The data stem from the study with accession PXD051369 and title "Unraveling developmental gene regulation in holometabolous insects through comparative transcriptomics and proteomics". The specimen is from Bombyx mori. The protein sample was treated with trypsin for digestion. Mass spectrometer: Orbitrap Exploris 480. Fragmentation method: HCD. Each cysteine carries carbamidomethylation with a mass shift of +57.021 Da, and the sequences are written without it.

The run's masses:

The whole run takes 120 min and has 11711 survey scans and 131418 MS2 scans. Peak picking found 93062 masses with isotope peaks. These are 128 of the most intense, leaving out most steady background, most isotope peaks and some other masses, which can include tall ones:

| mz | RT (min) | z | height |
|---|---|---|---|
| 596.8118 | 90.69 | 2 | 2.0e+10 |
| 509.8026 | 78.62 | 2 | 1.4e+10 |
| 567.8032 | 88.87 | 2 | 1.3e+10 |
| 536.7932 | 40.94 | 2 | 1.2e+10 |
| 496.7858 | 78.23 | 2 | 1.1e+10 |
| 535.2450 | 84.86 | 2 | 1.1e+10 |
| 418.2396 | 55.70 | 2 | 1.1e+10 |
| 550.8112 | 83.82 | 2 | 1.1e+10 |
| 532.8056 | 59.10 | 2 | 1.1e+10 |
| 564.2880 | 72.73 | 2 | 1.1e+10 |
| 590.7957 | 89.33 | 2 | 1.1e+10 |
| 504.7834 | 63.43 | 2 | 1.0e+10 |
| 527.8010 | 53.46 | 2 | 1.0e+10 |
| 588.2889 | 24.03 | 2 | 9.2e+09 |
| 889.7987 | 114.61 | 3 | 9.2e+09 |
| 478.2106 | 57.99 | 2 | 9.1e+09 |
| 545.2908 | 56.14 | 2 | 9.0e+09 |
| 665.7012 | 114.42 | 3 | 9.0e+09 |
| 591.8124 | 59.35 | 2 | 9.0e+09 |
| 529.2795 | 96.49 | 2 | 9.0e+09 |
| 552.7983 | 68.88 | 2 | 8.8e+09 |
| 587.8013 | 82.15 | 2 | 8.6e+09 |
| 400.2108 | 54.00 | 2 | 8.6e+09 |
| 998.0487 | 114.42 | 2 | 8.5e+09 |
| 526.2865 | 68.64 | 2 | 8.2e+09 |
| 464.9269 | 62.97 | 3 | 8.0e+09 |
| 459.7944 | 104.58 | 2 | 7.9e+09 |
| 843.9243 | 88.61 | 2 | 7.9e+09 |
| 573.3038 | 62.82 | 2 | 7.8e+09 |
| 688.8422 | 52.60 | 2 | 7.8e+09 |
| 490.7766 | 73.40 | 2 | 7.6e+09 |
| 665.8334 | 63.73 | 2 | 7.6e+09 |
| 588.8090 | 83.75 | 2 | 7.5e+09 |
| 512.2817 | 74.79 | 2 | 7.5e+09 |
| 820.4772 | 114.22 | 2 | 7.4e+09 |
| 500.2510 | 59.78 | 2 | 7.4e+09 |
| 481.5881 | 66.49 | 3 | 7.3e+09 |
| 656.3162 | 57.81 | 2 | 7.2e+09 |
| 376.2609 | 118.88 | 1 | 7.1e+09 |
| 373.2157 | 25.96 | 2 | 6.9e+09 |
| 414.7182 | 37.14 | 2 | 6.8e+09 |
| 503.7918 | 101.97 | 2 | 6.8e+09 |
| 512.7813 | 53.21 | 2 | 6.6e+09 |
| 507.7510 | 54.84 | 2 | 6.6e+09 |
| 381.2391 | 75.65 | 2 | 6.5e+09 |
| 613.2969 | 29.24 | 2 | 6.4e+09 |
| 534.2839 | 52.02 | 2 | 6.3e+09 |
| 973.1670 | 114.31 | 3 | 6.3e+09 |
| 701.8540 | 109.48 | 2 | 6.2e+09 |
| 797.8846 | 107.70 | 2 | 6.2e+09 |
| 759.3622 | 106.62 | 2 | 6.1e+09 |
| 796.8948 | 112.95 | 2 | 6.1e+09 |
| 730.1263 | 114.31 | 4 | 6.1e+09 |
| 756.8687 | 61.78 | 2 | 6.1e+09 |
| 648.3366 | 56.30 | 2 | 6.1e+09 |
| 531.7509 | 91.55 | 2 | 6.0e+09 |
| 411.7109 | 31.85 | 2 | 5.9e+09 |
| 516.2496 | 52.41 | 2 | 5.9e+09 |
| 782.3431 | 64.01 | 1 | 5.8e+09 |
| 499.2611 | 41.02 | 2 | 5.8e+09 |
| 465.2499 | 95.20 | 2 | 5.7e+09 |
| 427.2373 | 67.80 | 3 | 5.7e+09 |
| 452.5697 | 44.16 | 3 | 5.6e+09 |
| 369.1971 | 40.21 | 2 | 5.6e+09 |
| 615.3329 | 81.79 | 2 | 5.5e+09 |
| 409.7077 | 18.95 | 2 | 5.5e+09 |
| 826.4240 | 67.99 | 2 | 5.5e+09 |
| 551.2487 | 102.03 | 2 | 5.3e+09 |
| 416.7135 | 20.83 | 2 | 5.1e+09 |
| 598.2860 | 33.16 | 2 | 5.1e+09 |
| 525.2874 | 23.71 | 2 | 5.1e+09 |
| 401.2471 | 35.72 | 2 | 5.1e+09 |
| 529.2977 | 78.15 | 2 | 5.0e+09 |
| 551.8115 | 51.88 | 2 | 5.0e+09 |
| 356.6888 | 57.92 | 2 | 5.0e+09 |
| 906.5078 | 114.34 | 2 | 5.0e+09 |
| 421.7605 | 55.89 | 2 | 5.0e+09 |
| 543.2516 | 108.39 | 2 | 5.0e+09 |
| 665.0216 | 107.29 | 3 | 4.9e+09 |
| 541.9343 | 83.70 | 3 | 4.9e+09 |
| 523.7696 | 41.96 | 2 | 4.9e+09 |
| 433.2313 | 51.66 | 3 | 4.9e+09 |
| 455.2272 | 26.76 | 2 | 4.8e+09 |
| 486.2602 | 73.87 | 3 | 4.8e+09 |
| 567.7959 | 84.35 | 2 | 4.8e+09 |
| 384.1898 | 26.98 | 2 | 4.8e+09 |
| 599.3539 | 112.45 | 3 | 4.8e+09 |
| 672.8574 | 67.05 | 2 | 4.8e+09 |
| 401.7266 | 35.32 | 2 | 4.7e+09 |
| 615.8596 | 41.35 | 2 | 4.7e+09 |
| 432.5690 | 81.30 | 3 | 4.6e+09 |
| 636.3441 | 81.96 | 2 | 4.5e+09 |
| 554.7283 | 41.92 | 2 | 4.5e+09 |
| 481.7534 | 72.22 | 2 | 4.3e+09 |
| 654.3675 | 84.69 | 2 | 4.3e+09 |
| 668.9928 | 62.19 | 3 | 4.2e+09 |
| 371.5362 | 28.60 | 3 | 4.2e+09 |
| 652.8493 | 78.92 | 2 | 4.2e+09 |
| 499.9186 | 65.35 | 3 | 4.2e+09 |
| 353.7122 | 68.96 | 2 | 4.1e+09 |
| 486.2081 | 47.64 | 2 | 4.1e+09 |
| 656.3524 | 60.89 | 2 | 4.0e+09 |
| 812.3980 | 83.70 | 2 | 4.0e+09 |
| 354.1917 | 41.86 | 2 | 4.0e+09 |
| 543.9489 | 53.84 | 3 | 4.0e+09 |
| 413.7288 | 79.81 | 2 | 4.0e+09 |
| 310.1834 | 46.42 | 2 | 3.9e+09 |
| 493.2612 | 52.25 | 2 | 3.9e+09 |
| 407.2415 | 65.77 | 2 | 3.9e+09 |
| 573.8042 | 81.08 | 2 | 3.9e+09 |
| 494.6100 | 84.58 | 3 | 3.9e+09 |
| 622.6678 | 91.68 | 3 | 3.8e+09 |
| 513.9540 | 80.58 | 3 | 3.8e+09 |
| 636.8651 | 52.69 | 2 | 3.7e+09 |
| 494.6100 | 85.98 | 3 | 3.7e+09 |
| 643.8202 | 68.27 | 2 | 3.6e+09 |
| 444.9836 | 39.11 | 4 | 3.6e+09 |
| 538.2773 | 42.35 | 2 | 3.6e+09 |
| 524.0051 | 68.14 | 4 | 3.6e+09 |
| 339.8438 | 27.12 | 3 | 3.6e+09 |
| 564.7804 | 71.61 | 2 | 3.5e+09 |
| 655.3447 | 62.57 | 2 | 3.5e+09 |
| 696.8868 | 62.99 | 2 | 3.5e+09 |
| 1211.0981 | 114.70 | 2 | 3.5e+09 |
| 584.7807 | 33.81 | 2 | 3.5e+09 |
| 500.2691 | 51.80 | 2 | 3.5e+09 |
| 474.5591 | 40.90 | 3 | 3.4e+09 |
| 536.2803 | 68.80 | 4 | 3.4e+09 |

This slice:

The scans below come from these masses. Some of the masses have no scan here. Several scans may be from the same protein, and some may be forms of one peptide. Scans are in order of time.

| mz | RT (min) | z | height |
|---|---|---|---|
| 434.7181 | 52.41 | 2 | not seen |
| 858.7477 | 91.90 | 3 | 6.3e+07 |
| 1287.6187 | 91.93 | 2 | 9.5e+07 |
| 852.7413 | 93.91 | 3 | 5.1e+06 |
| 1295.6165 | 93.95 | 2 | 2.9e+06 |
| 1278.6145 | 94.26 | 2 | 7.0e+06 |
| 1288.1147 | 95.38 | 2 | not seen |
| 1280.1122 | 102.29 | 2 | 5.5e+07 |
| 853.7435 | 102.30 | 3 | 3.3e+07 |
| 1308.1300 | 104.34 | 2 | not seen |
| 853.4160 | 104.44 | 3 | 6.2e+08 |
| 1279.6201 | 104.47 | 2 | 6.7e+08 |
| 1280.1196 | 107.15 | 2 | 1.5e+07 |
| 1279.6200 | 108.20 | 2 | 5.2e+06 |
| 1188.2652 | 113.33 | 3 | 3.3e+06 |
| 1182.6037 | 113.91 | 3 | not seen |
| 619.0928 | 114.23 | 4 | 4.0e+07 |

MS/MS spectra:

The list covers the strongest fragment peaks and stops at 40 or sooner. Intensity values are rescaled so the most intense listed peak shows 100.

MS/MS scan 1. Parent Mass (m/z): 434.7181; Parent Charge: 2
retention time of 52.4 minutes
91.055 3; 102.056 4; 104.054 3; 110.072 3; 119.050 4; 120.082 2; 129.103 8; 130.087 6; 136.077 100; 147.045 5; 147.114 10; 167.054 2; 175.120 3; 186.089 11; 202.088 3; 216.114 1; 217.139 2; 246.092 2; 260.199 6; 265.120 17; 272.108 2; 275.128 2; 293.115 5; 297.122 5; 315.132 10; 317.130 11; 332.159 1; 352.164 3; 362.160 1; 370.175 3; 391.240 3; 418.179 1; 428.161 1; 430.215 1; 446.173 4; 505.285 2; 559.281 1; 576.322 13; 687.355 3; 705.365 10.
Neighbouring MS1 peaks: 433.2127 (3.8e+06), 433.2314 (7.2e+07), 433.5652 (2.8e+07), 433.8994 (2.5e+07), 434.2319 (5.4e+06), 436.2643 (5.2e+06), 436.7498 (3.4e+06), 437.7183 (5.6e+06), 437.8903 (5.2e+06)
Peak labels: y1 (147.11); y2 (260.20); y3 (391.24); y4 (505.29); y5 (576.32); y6 (705.37); b2 (293.12); y1-H2O (129.10); y1-NH3 (130.09); y6-H2O (687.36); a2 (265.12); internal AN (186.09); internal NM (246.09); internal EAN-H2O (297.12); internal EAN (315.13); internal ANM (317.13); internal ANMI (430.22); internal EANM (446.17); immonium E (102.06); immonium M (104.05); immonium Y (136.08)
Match: YEANMIK
Conf.: 0.99
Also possible: none
Protein: Vitellogenin (VG, Q27309)

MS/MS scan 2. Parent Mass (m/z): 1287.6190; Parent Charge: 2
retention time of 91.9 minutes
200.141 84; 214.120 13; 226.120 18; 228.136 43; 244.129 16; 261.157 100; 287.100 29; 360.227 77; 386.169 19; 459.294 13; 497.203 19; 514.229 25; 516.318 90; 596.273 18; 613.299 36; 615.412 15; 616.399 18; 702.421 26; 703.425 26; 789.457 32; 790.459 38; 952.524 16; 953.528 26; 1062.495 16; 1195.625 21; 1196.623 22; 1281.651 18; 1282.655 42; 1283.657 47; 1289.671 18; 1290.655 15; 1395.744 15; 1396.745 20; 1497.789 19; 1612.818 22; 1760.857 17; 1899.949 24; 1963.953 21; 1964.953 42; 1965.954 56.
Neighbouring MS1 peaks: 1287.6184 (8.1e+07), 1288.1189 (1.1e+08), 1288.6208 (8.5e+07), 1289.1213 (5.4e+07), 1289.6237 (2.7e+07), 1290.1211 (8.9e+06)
Peak labels: y2 (261.16); y3 (360.23); y4 (459.29); y5 (516.32); y7 (702.42); y8 (789.46); y9 (952.52); y12 (1281.65); b2 (228.14); b5 (514.23); b6 (613.30); y2-NH3 (244.13); b5-NH3 (497.20); b6-NH3 (596.27); a2 (200.14); internal NV (214.12); internal DGN (287.10); internal DGNV (386.17)
Match: NIDGNVGFM[Oxidation]DTLSNQYSSVGVVNK
Conf.: 0.90
Also possible: none
Protein: Vitellogenin (VG, Q27309)

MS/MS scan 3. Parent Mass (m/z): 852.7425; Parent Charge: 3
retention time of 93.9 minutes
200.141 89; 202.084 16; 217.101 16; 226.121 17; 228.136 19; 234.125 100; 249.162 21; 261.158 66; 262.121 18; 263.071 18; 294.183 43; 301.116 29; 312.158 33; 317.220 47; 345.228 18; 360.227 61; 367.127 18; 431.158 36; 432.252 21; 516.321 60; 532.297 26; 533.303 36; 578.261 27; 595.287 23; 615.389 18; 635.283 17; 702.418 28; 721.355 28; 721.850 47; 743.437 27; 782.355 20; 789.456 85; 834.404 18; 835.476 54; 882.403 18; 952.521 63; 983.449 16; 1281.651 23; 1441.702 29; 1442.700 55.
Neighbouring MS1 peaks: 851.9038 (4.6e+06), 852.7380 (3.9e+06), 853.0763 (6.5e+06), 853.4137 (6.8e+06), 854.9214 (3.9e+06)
Peak labels: y2 (261.16); y3 (360.23); y5 (516.32); y6 (615.39); y7 (702.42); y8 (789.46); y9 (952.52); y12 (1281.65); b2 (228.14); b6 (595.29); b6-NH3 (578.26); b7-NH3 (635.28); b8-NH3 (782.36); a2 (200.14); internal SN (202.08); internal M[Oxidation]D (263.07)
Match: NID[Dehydrated]GNVGFM[Oxidation]DTLSNQYSSVGVVNK
Conf.: 0.35
Also possible: something unlisted, 0.65
Protein: Vitellogenin (VG, Q27309), if the peptide is right

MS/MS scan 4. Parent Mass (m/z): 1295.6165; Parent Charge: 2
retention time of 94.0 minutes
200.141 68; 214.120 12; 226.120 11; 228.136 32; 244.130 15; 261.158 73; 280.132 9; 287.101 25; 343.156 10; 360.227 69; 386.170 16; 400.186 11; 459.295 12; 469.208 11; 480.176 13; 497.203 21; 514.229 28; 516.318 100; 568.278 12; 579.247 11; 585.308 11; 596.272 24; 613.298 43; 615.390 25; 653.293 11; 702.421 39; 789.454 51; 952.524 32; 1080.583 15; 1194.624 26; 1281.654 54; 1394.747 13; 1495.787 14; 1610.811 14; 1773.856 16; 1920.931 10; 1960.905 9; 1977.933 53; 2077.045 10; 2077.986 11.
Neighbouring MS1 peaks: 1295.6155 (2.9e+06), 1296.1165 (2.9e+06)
Relative to scan 2, this peptide measures about 16.00 Da heavier. Recurring here: scan 2's y2, y3, y4, y5, y7, y8, y9 and y12.
Peak labels: y2 (261.16); y3 (360.23); y4 (459.30); y5 (516.32); y6 (615.39); y7 (702.42); y8 (789.45); y9 (952.52); y10 (1080.58); y11 (1194.62); y12 (1281.65); y13 (1394.75); y14 (1495.79); y15 (1610.81); y16 (1773.86); y17 (1920.93); y18 (1977.93); b2 (228.14); b4 (400.19); b5 (514.23); b6 (613.30); y2-NH3 (244.13); y18-NH3 (1960.91); b5-NH3 (497.20); b6-NH3 (596.27); b7-NH3 (653.29); a2 (200.14); a6 (585.31); internal NV (214.12); internal DGN (287.10); internal DGNV (386.17)
Match: NIDGNVGFM[Dioxidation]DTLSNQYSSVGVVNK
Conf.: 0.90
Also possible: none
Protein: Vitellogenin (VG, Q27309)

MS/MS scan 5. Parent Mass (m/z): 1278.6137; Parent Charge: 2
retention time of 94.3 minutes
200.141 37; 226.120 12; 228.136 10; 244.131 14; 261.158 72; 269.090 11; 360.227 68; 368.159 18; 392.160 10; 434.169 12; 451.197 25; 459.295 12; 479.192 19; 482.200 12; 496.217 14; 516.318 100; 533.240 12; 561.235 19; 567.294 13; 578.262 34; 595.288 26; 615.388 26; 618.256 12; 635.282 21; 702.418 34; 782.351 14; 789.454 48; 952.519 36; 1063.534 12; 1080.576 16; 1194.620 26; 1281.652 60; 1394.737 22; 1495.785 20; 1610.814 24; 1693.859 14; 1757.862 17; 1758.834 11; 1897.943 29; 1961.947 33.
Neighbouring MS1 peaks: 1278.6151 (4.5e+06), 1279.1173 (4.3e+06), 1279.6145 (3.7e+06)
Relative to scan 2, this peptide measures about 18.01 Da lighter. The peaks in common include scan 2's y2, y3, y4, y5, y7, y8, y9 and y12. Moved by the same mass: that scan's b5 to 496.22, b6 to 595.29.
Peak labels: y2 (261.16); y3 (360.23); y4 (459.30); y5 (516.32); y6 (615.39); y7 (702.42); y8 (789.45); y9 (952.52); y10 (1080.58); y11 (1194.62); y12 (1281.65); y13 (1394.74); y14 (1495.79); y15 (1610.81); y16 (1757.86); y18 (1961.95); b2 (228.14); b5 (496.22); b6 (595.29); y2-NH3 (244.13); y16-CH4SO (1693.86); y18-CH4SO (1897.94); b5-NH3 (479.19); b6-NH3 (578.26); b7-NH3 (635.28); b8-NH3 (782.35); a2 (200.14); a6 (567.29); internal D[Dehydrated]GN (269.09); internal D[Dehydrated]GNV (368.16)
Match: NID[Dehydrated]GNVGFM[Oxidation]DTLSNQYSSVGVVNK
Conf.: 0.85
Also possible: something unlisted, 0.15
Protein: Vitellogenin (VG, Q27309)

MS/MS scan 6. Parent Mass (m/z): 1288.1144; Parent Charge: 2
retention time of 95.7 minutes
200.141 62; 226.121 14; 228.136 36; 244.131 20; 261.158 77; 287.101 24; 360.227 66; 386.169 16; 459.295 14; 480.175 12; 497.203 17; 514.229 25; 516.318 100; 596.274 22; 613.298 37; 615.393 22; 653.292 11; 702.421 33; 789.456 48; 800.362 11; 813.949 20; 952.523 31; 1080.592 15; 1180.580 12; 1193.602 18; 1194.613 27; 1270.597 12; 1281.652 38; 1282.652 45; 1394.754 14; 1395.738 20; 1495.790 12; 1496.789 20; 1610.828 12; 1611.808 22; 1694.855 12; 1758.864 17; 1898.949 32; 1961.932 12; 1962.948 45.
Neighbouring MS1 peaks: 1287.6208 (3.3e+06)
Peak labels: y2 (261.16); y3 (360.23); y4 (459.30); y5 (516.32); y6 (615.39); y7 (702.42); y8 (789.46); y9 (952.52); y10 (1080.59); y11 (1194.61); y12 (1281.65); y13 (1394.75); y14 (1495.79); y15 (1610.83); y18 (1961.93); b2 (228.14); b5 (514.23); b6 (613.30); y2-NH3 (244.13); b5-NH3 (497.20); b6-NH3 (596.27); b7-NH3 (653.29); b8-NH3 (800.36); a2 (200.14); internal DGN (287.10); internal DGNV (386.17); y12 iso1 (1282.65); y14 iso1 (1496.79); y18 iso1 (1962.95)
Match: NIDGNVGFM[Oxidation]DTLSNQYSSVGVVNK with an M+1 precursor
Conf.: 0.55
Also possible: NIDGNVGFM[Oxidation]DTLSN[Deamidated]QYSSVGVVNK, 0.10; something unlisted, 0.35
Protein: Vitellogenin (VG, Q27309), if the peptide is right

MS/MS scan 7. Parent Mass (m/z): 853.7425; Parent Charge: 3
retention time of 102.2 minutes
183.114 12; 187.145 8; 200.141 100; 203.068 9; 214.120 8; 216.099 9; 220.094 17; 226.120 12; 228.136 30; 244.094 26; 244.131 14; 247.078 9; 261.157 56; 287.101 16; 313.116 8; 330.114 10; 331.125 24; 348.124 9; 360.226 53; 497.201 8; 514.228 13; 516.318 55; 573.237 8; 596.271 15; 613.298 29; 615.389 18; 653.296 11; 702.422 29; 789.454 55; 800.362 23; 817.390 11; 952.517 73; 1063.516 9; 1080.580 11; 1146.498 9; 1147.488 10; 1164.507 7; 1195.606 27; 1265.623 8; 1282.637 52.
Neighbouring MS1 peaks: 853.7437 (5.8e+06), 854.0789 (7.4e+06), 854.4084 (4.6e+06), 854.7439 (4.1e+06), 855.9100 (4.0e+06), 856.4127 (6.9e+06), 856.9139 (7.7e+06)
Relative to scan 2, this peptide measures about 15.02 Da lighter. The peaks in common include scan 2's b5, b6, y2, y3, y5, y7, y8 and y9.
Peak labels: y2 (261.16); y3 (360.23); y5 (516.32); y6 (615.39); y7 (702.42); y8 (789.45); y9 (952.52); y10 (1080.58); y11 (1195.61); y12 (1282.64); b2 (228.14); b5 (514.23); b6 (613.30); b8 (817.39); b11 (1164.51); y2-NH3 (244.13); b5-NH3 (497.20); b6-NH3 (596.27); b7-NH3 (653.30); b8-NH3 (800.36); b11-H2O (1146.50); b11-NH3 (1147.49); a2 (200.14); internal SN[Deamidated] (203.07); internal NV (214.12); internal N[Deamidated]Q-CO (216.10); internal N[Deamidated]Q (244.09); internal MD (247.08); internal DGN (287.10); internal SN[Deamidated]Q-H2O (313.12); internal MDT-H2O (330.11); internal SN[Deamidated]Q (331.13); internal MDT (348.12)
Match: NIDGNVGFMDTLSN[Deamidated]QYSSVGVVNK
Conf.: 0.95
Also possible: none
Protein: Vitellogenin (VG, Q27309)

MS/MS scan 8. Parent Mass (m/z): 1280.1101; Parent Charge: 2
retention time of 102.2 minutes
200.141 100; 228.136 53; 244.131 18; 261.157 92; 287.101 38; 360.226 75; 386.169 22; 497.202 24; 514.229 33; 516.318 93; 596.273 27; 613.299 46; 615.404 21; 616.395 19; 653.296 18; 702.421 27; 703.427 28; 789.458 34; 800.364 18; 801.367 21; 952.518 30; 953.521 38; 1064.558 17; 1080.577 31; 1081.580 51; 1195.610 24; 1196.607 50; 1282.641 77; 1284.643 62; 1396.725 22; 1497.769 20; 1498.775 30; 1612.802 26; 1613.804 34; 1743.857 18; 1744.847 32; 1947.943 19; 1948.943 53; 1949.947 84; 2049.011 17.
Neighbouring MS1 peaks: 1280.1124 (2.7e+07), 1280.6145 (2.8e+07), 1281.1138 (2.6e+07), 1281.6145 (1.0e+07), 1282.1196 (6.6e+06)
The same neutral mass as scan 7, in a different charge state and at about the same time. Recurring here: scan 7's y3, y5, y7, y8, y9, y10, y11 and y12.
Peak labels: y2 (261.16); y3 (360.23); y5 (516.32); y7 (702.42); y8 (789.46); y9 (952.52); y10 (1080.58); y11 (1195.61); y12 (1282.64); b2 (228.14); b5 (514.23); b6 (613.30); y2-NH3 (244.13); b5-NH3 (497.20); b6-NH3 (596.27); b7-NH3 (653.30); b8-NH3 (800.36); a2 (200.14); internal DGN (287.10); internal DGNV (386.17)
Match: NIDGNVGFMDTLSN[Deamidated]QYSSVGVVNK
Conf.: 0.98
Also possible: none
Protein: Vitellogenin (VG, Q27309)

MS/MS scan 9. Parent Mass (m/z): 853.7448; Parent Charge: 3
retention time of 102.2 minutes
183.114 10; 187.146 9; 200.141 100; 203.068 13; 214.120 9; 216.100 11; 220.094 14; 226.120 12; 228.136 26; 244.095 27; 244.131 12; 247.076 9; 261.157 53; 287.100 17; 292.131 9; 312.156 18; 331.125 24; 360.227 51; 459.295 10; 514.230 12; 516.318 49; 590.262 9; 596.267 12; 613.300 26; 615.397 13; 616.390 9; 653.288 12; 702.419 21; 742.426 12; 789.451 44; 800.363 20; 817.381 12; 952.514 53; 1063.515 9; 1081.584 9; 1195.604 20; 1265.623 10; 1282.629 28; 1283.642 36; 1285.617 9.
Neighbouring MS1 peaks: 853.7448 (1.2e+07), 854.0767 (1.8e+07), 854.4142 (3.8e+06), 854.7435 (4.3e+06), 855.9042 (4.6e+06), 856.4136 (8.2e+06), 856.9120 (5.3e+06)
Same precursor as scan 7 and at about the same time. The peaks in common include that scan's y2, y3, y5, y7, y8, y9, y11 and y12.
Peak labels: y2 (261.16); y3 (360.23); y4 (459.30); y5 (516.32); y7 (702.42); y8 (789.45); y9 (952.51); y11 (1195.60); y12 (1282.63); b2 (228.14); b5 (514.23); b6 (613.30); y2-NH3 (244.13); b6-NH3 (596.27); b7-NH3 (653.29); b8-NH3 (800.36); a2 (200.14); internal SN[Deamidated] (203.07); internal NV (214.12); internal N[Deamidated]Q-CO (216.10); internal N[Deamidated]Q (244.10); internal MD (247.08); internal DGN (287.10); internal QY (292.13); internal SN[Deamidated]Q (331.13); y12 iso1 (1283.64)
Match: NIDGNVGFMDTLSN[Deamidated]QYSSVGVVNK
Conf.: 0.80
Also possible: NIDGNVGFMDTLSNQ[Deamidated]YSSVGVVNK, 0.20
Protein: Vitellogenin (VG, Q27309)

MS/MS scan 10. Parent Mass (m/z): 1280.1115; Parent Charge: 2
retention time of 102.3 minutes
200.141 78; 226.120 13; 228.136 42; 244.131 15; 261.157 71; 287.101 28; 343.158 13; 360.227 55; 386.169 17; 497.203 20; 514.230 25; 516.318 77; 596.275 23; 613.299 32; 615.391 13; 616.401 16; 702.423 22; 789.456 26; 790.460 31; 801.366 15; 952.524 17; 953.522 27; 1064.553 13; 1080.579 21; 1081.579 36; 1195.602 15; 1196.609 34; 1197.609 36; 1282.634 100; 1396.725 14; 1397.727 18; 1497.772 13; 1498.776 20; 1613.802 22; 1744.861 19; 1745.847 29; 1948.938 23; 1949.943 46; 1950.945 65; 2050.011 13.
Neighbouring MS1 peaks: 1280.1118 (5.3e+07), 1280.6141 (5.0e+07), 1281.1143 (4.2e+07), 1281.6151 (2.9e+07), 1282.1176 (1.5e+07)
The same neutral mass as scan 7, in a different charge state and at about the same time. The peaks in common include scan 7's y5, y6, y7, y8, y9, y10, y11 and y12.
Peak labels: y2 (261.16); y3 (360.23); y5 (516.32); y6 (615.39); y7 (702.42); y8 (789.46); y9 (952.52); y10 (1080.58); y11 (1195.60); y12 (1282.63); b2 (228.14); b3 (343.16); b5 (514.23); b6 (613.30); y2-NH3 (244.13); b5-NH3 (497.20); b6-NH3 (596.28); a2 (200.14); internal DGN (287.10); internal DGNV (386.17)
Match: NIDGNVGFMDTLSN[Deamidated]QYSSVGVVNK
Conf.: 0.95
Also possible: none
Protein: Vitellogenin (VG, Q27309)

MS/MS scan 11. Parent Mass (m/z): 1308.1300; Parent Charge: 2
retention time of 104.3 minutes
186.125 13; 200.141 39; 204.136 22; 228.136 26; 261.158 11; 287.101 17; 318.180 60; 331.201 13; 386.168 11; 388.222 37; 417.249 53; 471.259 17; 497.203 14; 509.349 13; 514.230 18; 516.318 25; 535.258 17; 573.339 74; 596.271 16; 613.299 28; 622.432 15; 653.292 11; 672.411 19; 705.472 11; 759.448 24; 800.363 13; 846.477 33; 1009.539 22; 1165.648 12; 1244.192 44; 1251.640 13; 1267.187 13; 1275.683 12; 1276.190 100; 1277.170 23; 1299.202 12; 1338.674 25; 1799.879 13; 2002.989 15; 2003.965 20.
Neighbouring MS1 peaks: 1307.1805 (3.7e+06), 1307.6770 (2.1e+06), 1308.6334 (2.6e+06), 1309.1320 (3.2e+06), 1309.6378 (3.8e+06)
Peak labels: no ion series assigned
Match: no reliable match

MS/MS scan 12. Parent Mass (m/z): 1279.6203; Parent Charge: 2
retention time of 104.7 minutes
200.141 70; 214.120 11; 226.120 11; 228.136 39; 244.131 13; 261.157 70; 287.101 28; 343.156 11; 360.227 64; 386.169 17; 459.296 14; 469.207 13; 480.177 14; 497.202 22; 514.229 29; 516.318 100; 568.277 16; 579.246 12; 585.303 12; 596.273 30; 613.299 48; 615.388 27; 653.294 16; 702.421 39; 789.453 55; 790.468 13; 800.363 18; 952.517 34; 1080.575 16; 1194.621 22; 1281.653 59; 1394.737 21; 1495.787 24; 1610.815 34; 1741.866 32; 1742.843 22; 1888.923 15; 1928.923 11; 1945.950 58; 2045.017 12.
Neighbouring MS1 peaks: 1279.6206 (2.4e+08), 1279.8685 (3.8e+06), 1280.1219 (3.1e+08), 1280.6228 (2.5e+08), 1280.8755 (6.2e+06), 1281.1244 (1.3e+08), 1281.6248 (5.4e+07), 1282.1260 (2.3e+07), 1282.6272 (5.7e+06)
Against scan 8, this peptide measures about 0.98 Da lighter. Shared peaks include that scan's b6, y2, y3, y5, y7, y8, y9 and y10. Shifted by that mass: that scan's y11 to 1194.62, y12 to 1281.65.
Peak labels: y2 (261.16); y3 (360.23); y4 (459.30); y5 (516.32); y6 (615.39); y7 (702.42); y8 (789.45); y9 (952.52); y10 (1080.58); y11 (1194.62); y12 (1281.65); y13 (1394.74); y14 (1495.79); y15 (1610.82); y16 (1741.87); y17 (1888.92); y18 (1945.95); y19 (2045.02); b2 (228.14); b5 (514.23); b6 (613.30); y2-NH3 (244.13); y18-NH3 (1928.92); b5-NH3 (497.20); b6-NH3 (596.27); b7-NH3 (653.29); b8-NH3 (800.36); a2 (200.14); a6 (585.30); internal NV (214.12); internal DGN (287.10); internal DGNV (386.17)
Match: NIDGNVGFMDTLSNQYSSVGVVNK
Conf.: 0.99
Also possible: none
Protein: Vitellogenin (VG, Q27309)

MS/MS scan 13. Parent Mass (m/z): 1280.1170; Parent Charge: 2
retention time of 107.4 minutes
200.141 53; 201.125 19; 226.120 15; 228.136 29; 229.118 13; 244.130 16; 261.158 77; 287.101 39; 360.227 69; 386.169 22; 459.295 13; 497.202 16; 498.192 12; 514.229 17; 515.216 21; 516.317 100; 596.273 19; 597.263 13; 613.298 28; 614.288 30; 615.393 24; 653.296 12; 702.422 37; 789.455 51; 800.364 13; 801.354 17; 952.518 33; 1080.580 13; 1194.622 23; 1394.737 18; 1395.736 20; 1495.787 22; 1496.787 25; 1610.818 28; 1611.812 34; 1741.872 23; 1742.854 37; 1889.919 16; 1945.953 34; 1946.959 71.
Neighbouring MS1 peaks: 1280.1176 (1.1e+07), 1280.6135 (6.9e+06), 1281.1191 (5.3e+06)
Peak labels: y2 (261.16); y3 (360.23); y4 (459.30); y5 (516.32); y6 (615.39); y7 (702.42); y8 (789.46); y9 (952.52); y10 (1080.58); y11 (1194.62); y13 (1394.74); y14 (1495.79); y15 (1610.82); y16 (1741.87); y18 (1945.95); b2 (229.12); b5 (515.22); b6 (614.29); y2-NH3 (244.13); b5-H2O (497.20); b5-NH3 (498.19); b6-H2O (596.27); b6-NH3 (597.26); b7-H2O (653.30); b8-H2O (800.36); b8-NH3 (801.35); a2 (201.13); internal DGN (287.10); internal DGNV (386.17); y13 iso1 (1395.74); y14 iso1 (1496.79); y15 iso1 (1611.81); y18 iso1 (1946.96)
Match: N[Deamidated]IDGNVGFMDTLSNQYSSVGVVNK
Conf.: 0.35
Also possible: NIDGNVGFMDTLSNQYSSVGVVNK with an M+1 precursor, 0.30; NIDGN[Deamidated]VGFMDTLSNQYSSVGVVNK, 0.25
Protein: Vitellogenin (VG, Q27309)

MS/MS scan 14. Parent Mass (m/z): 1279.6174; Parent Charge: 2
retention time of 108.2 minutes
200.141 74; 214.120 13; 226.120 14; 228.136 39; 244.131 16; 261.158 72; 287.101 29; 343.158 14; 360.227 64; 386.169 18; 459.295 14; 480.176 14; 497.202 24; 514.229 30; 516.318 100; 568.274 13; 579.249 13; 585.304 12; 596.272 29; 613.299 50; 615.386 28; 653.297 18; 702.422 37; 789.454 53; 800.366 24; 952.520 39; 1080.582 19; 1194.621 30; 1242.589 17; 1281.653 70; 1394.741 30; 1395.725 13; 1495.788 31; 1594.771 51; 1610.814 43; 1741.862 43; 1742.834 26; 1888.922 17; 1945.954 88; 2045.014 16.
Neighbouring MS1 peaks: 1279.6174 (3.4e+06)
Same precursor as scan 12, but 4 min later. The peaks in common include scan 12's y12, y13, y14, y15, y16, y17, y18 and y19.
Peak labels: y2 (261.16); y3 (360.23); y4 (459.30); y5 (516.32); y6 (615.39); y7 (702.42); y8 (789.45); y9 (952.52); y10 (1080.58); y11 (1194.62); y12 (1281.65); y13 (1394.74); y14 (1495.79); y15 (1610.81); y16 (1741.86); y17 (1888.92); y18 (1945.95); y19 (2045.01); b2 (228.14); b5 (514.23); b6 (613.30); y2-NH3 (244.13); b5-NH3 (497.20); b6-NH3 (596.27); b7-NH3 (653.30); b8-NH3 (800.37); a2 (200.14); a6 (585.30); internal NV (214.12); internal DGN (287.10); internal DGNV (386.17)
Match: NIDGNVGFMDTLSNQYSSVGVVNK
Conf.: 0.99
Also possible: none
Protein: Vitellogenin (VG, Q27309)

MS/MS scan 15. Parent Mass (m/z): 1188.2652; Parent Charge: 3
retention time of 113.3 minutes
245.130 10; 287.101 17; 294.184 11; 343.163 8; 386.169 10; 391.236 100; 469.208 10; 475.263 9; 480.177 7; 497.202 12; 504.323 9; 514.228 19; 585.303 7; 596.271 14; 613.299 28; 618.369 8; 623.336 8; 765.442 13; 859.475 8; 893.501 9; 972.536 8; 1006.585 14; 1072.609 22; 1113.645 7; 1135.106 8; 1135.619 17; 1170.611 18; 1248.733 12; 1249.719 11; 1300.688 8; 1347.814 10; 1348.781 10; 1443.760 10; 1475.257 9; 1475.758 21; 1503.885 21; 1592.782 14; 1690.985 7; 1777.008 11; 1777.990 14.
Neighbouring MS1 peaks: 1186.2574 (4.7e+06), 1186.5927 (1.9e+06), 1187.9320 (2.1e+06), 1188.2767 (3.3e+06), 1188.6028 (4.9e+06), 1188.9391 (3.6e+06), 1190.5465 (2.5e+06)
Peak labels: y2 (294.18); y3 (391.24); y4 (504.32); y5 (618.37); y6 (765.44); y7 (893.50); y8 (1006.59); y10 (1248.73); y11 (1347.81); y13 (1503.89); y16 (1777.01); y20(2+) (1135.11); y26(2+) (1475.26); b3 (343.16); b5 (514.23); b6 (613.30); b5-NH3 (497.20); b6-NH3 (596.27); a6 (585.30); internal PF (245.13); internal DGN (287.10); internal DGNV (386.17); y26(2+) iso1 (1475.76)
Match: NIDGNVGFM[Oxidation]DTLSNQYSSVGVVNKLQFNIPFK with an M+1 precursor
Conf.: 0.55
Also possible: NIDGNVGFM[Oxidation]DTLSN[Deamidated]QYSSVGVVNKLQFNIPFK, 0.20; NIDGNVGFM[Oxidation]DTLSNQYSSVGVVN[Deamidated]KLQFNIPFK, 0.10; something unlisted, 0.15
Protein: Vitellogenin (VG, Q27309)

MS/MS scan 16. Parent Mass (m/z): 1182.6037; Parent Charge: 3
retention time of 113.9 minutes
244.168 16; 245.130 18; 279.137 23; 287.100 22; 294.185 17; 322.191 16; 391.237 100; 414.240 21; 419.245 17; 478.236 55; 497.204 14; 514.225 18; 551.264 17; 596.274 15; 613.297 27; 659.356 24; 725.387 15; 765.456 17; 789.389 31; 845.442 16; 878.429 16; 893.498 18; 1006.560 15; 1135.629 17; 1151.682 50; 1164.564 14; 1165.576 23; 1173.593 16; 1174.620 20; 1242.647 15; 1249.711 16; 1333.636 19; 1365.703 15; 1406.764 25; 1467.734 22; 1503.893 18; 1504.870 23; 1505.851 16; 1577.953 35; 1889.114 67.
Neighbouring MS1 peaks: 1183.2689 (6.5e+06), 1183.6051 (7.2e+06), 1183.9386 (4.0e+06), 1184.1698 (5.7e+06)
Compared with scan 12, this peptide measures about 987.56 Da heavier. Shared peaks include scan 12's b5 and b6. Shifted by that mass: that scan's y5 to 1503.89 (y13 here).
Peak labels: y2 (294.19); y3 (391.24); y7 (893.50); y8 (1006.56); y13 (1503.89); b5 (514.23); b6 (613.30); b5-NH3 (497.20); b6-NH3 (596.27); internal DGN (287.10)
Match: NIDGNVGFMDTLSNQYSSVGVVNKLQFNIPFK
Conf.: 0.60
Also possible: something unlisted, 0.40
Protein: Vitellogenin (VG, Q27309), if the peptide is right

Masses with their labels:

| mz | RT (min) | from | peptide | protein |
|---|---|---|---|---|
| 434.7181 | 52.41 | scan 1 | YEANMIK | VG |
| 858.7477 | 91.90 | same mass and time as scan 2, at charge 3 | NIDGNVGFM[Oxidation]DTLSNQYSSVGVVNK | VG |
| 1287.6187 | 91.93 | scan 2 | NIDGNVGFM[Oxidation]DTLSNQYSSVGVVNK | VG |
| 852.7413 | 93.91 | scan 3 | NID[Dehydrated]GNVGFM[Oxidation]DTLSNQYSSVGVVNK (only a guess) | VG, if the peptide is right |
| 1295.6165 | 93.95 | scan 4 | NIDGNVGFM[Dioxidation]DTLSNQYSSVGVVNK | VG |
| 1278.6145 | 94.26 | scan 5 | NID[Dehydrated]GNVGFM[Oxidation]DTLSNQYSSVGVVNK | VG |
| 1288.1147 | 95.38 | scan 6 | NIDGNVGFM[Oxidation]DTLSNQYSSVGVVNK with an M+1 precursor (uncertain) | VG, if the peptide is right |
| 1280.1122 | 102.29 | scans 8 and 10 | NIDGNVGFMDTLSN[Deamidated]QYSSVGVVNK | VG |
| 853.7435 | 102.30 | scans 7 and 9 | NIDGNVGFMDTLSN[Deamidated]QYSSVGVVNK | VG |
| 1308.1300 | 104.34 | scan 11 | unassigned | - |
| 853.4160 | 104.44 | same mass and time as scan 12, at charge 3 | NIDGNVGFMDTLSNQYSSVGVVNK | VG |
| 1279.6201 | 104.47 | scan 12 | NIDGNVGFMDTLSNQYSSVGVVNK | VG |
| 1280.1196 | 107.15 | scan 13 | N[Deamidated]IDGNVGFMDTLSNQYSSVGVVNK (modification uncertain) | VG |
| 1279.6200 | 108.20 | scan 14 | NIDGNVGFMDTLSNQYSSVGVVNK | VG |
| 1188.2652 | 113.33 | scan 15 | NIDGNVGFM[Oxidation]DTLSNQYSSVGVVNKLQFNIPFK with an M+1 precursor (uncertain) | VG |
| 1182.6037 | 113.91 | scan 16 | NIDGNVGFMDTLSNQYSSVGVVNKLQFNIPFK (uncertain) | VG, if the peptide is right |
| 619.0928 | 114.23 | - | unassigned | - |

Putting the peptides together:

- Scans 1, 2, 4, 5, 7, 8, 9, 10, 12, 13, 14 and 15: 3 peptides of Vitellogenin (VG, Q27309). These scans cover residues 973-979 and 988-1019 of its 1782 residues. Scans 3, 6 and 16 may belong here too.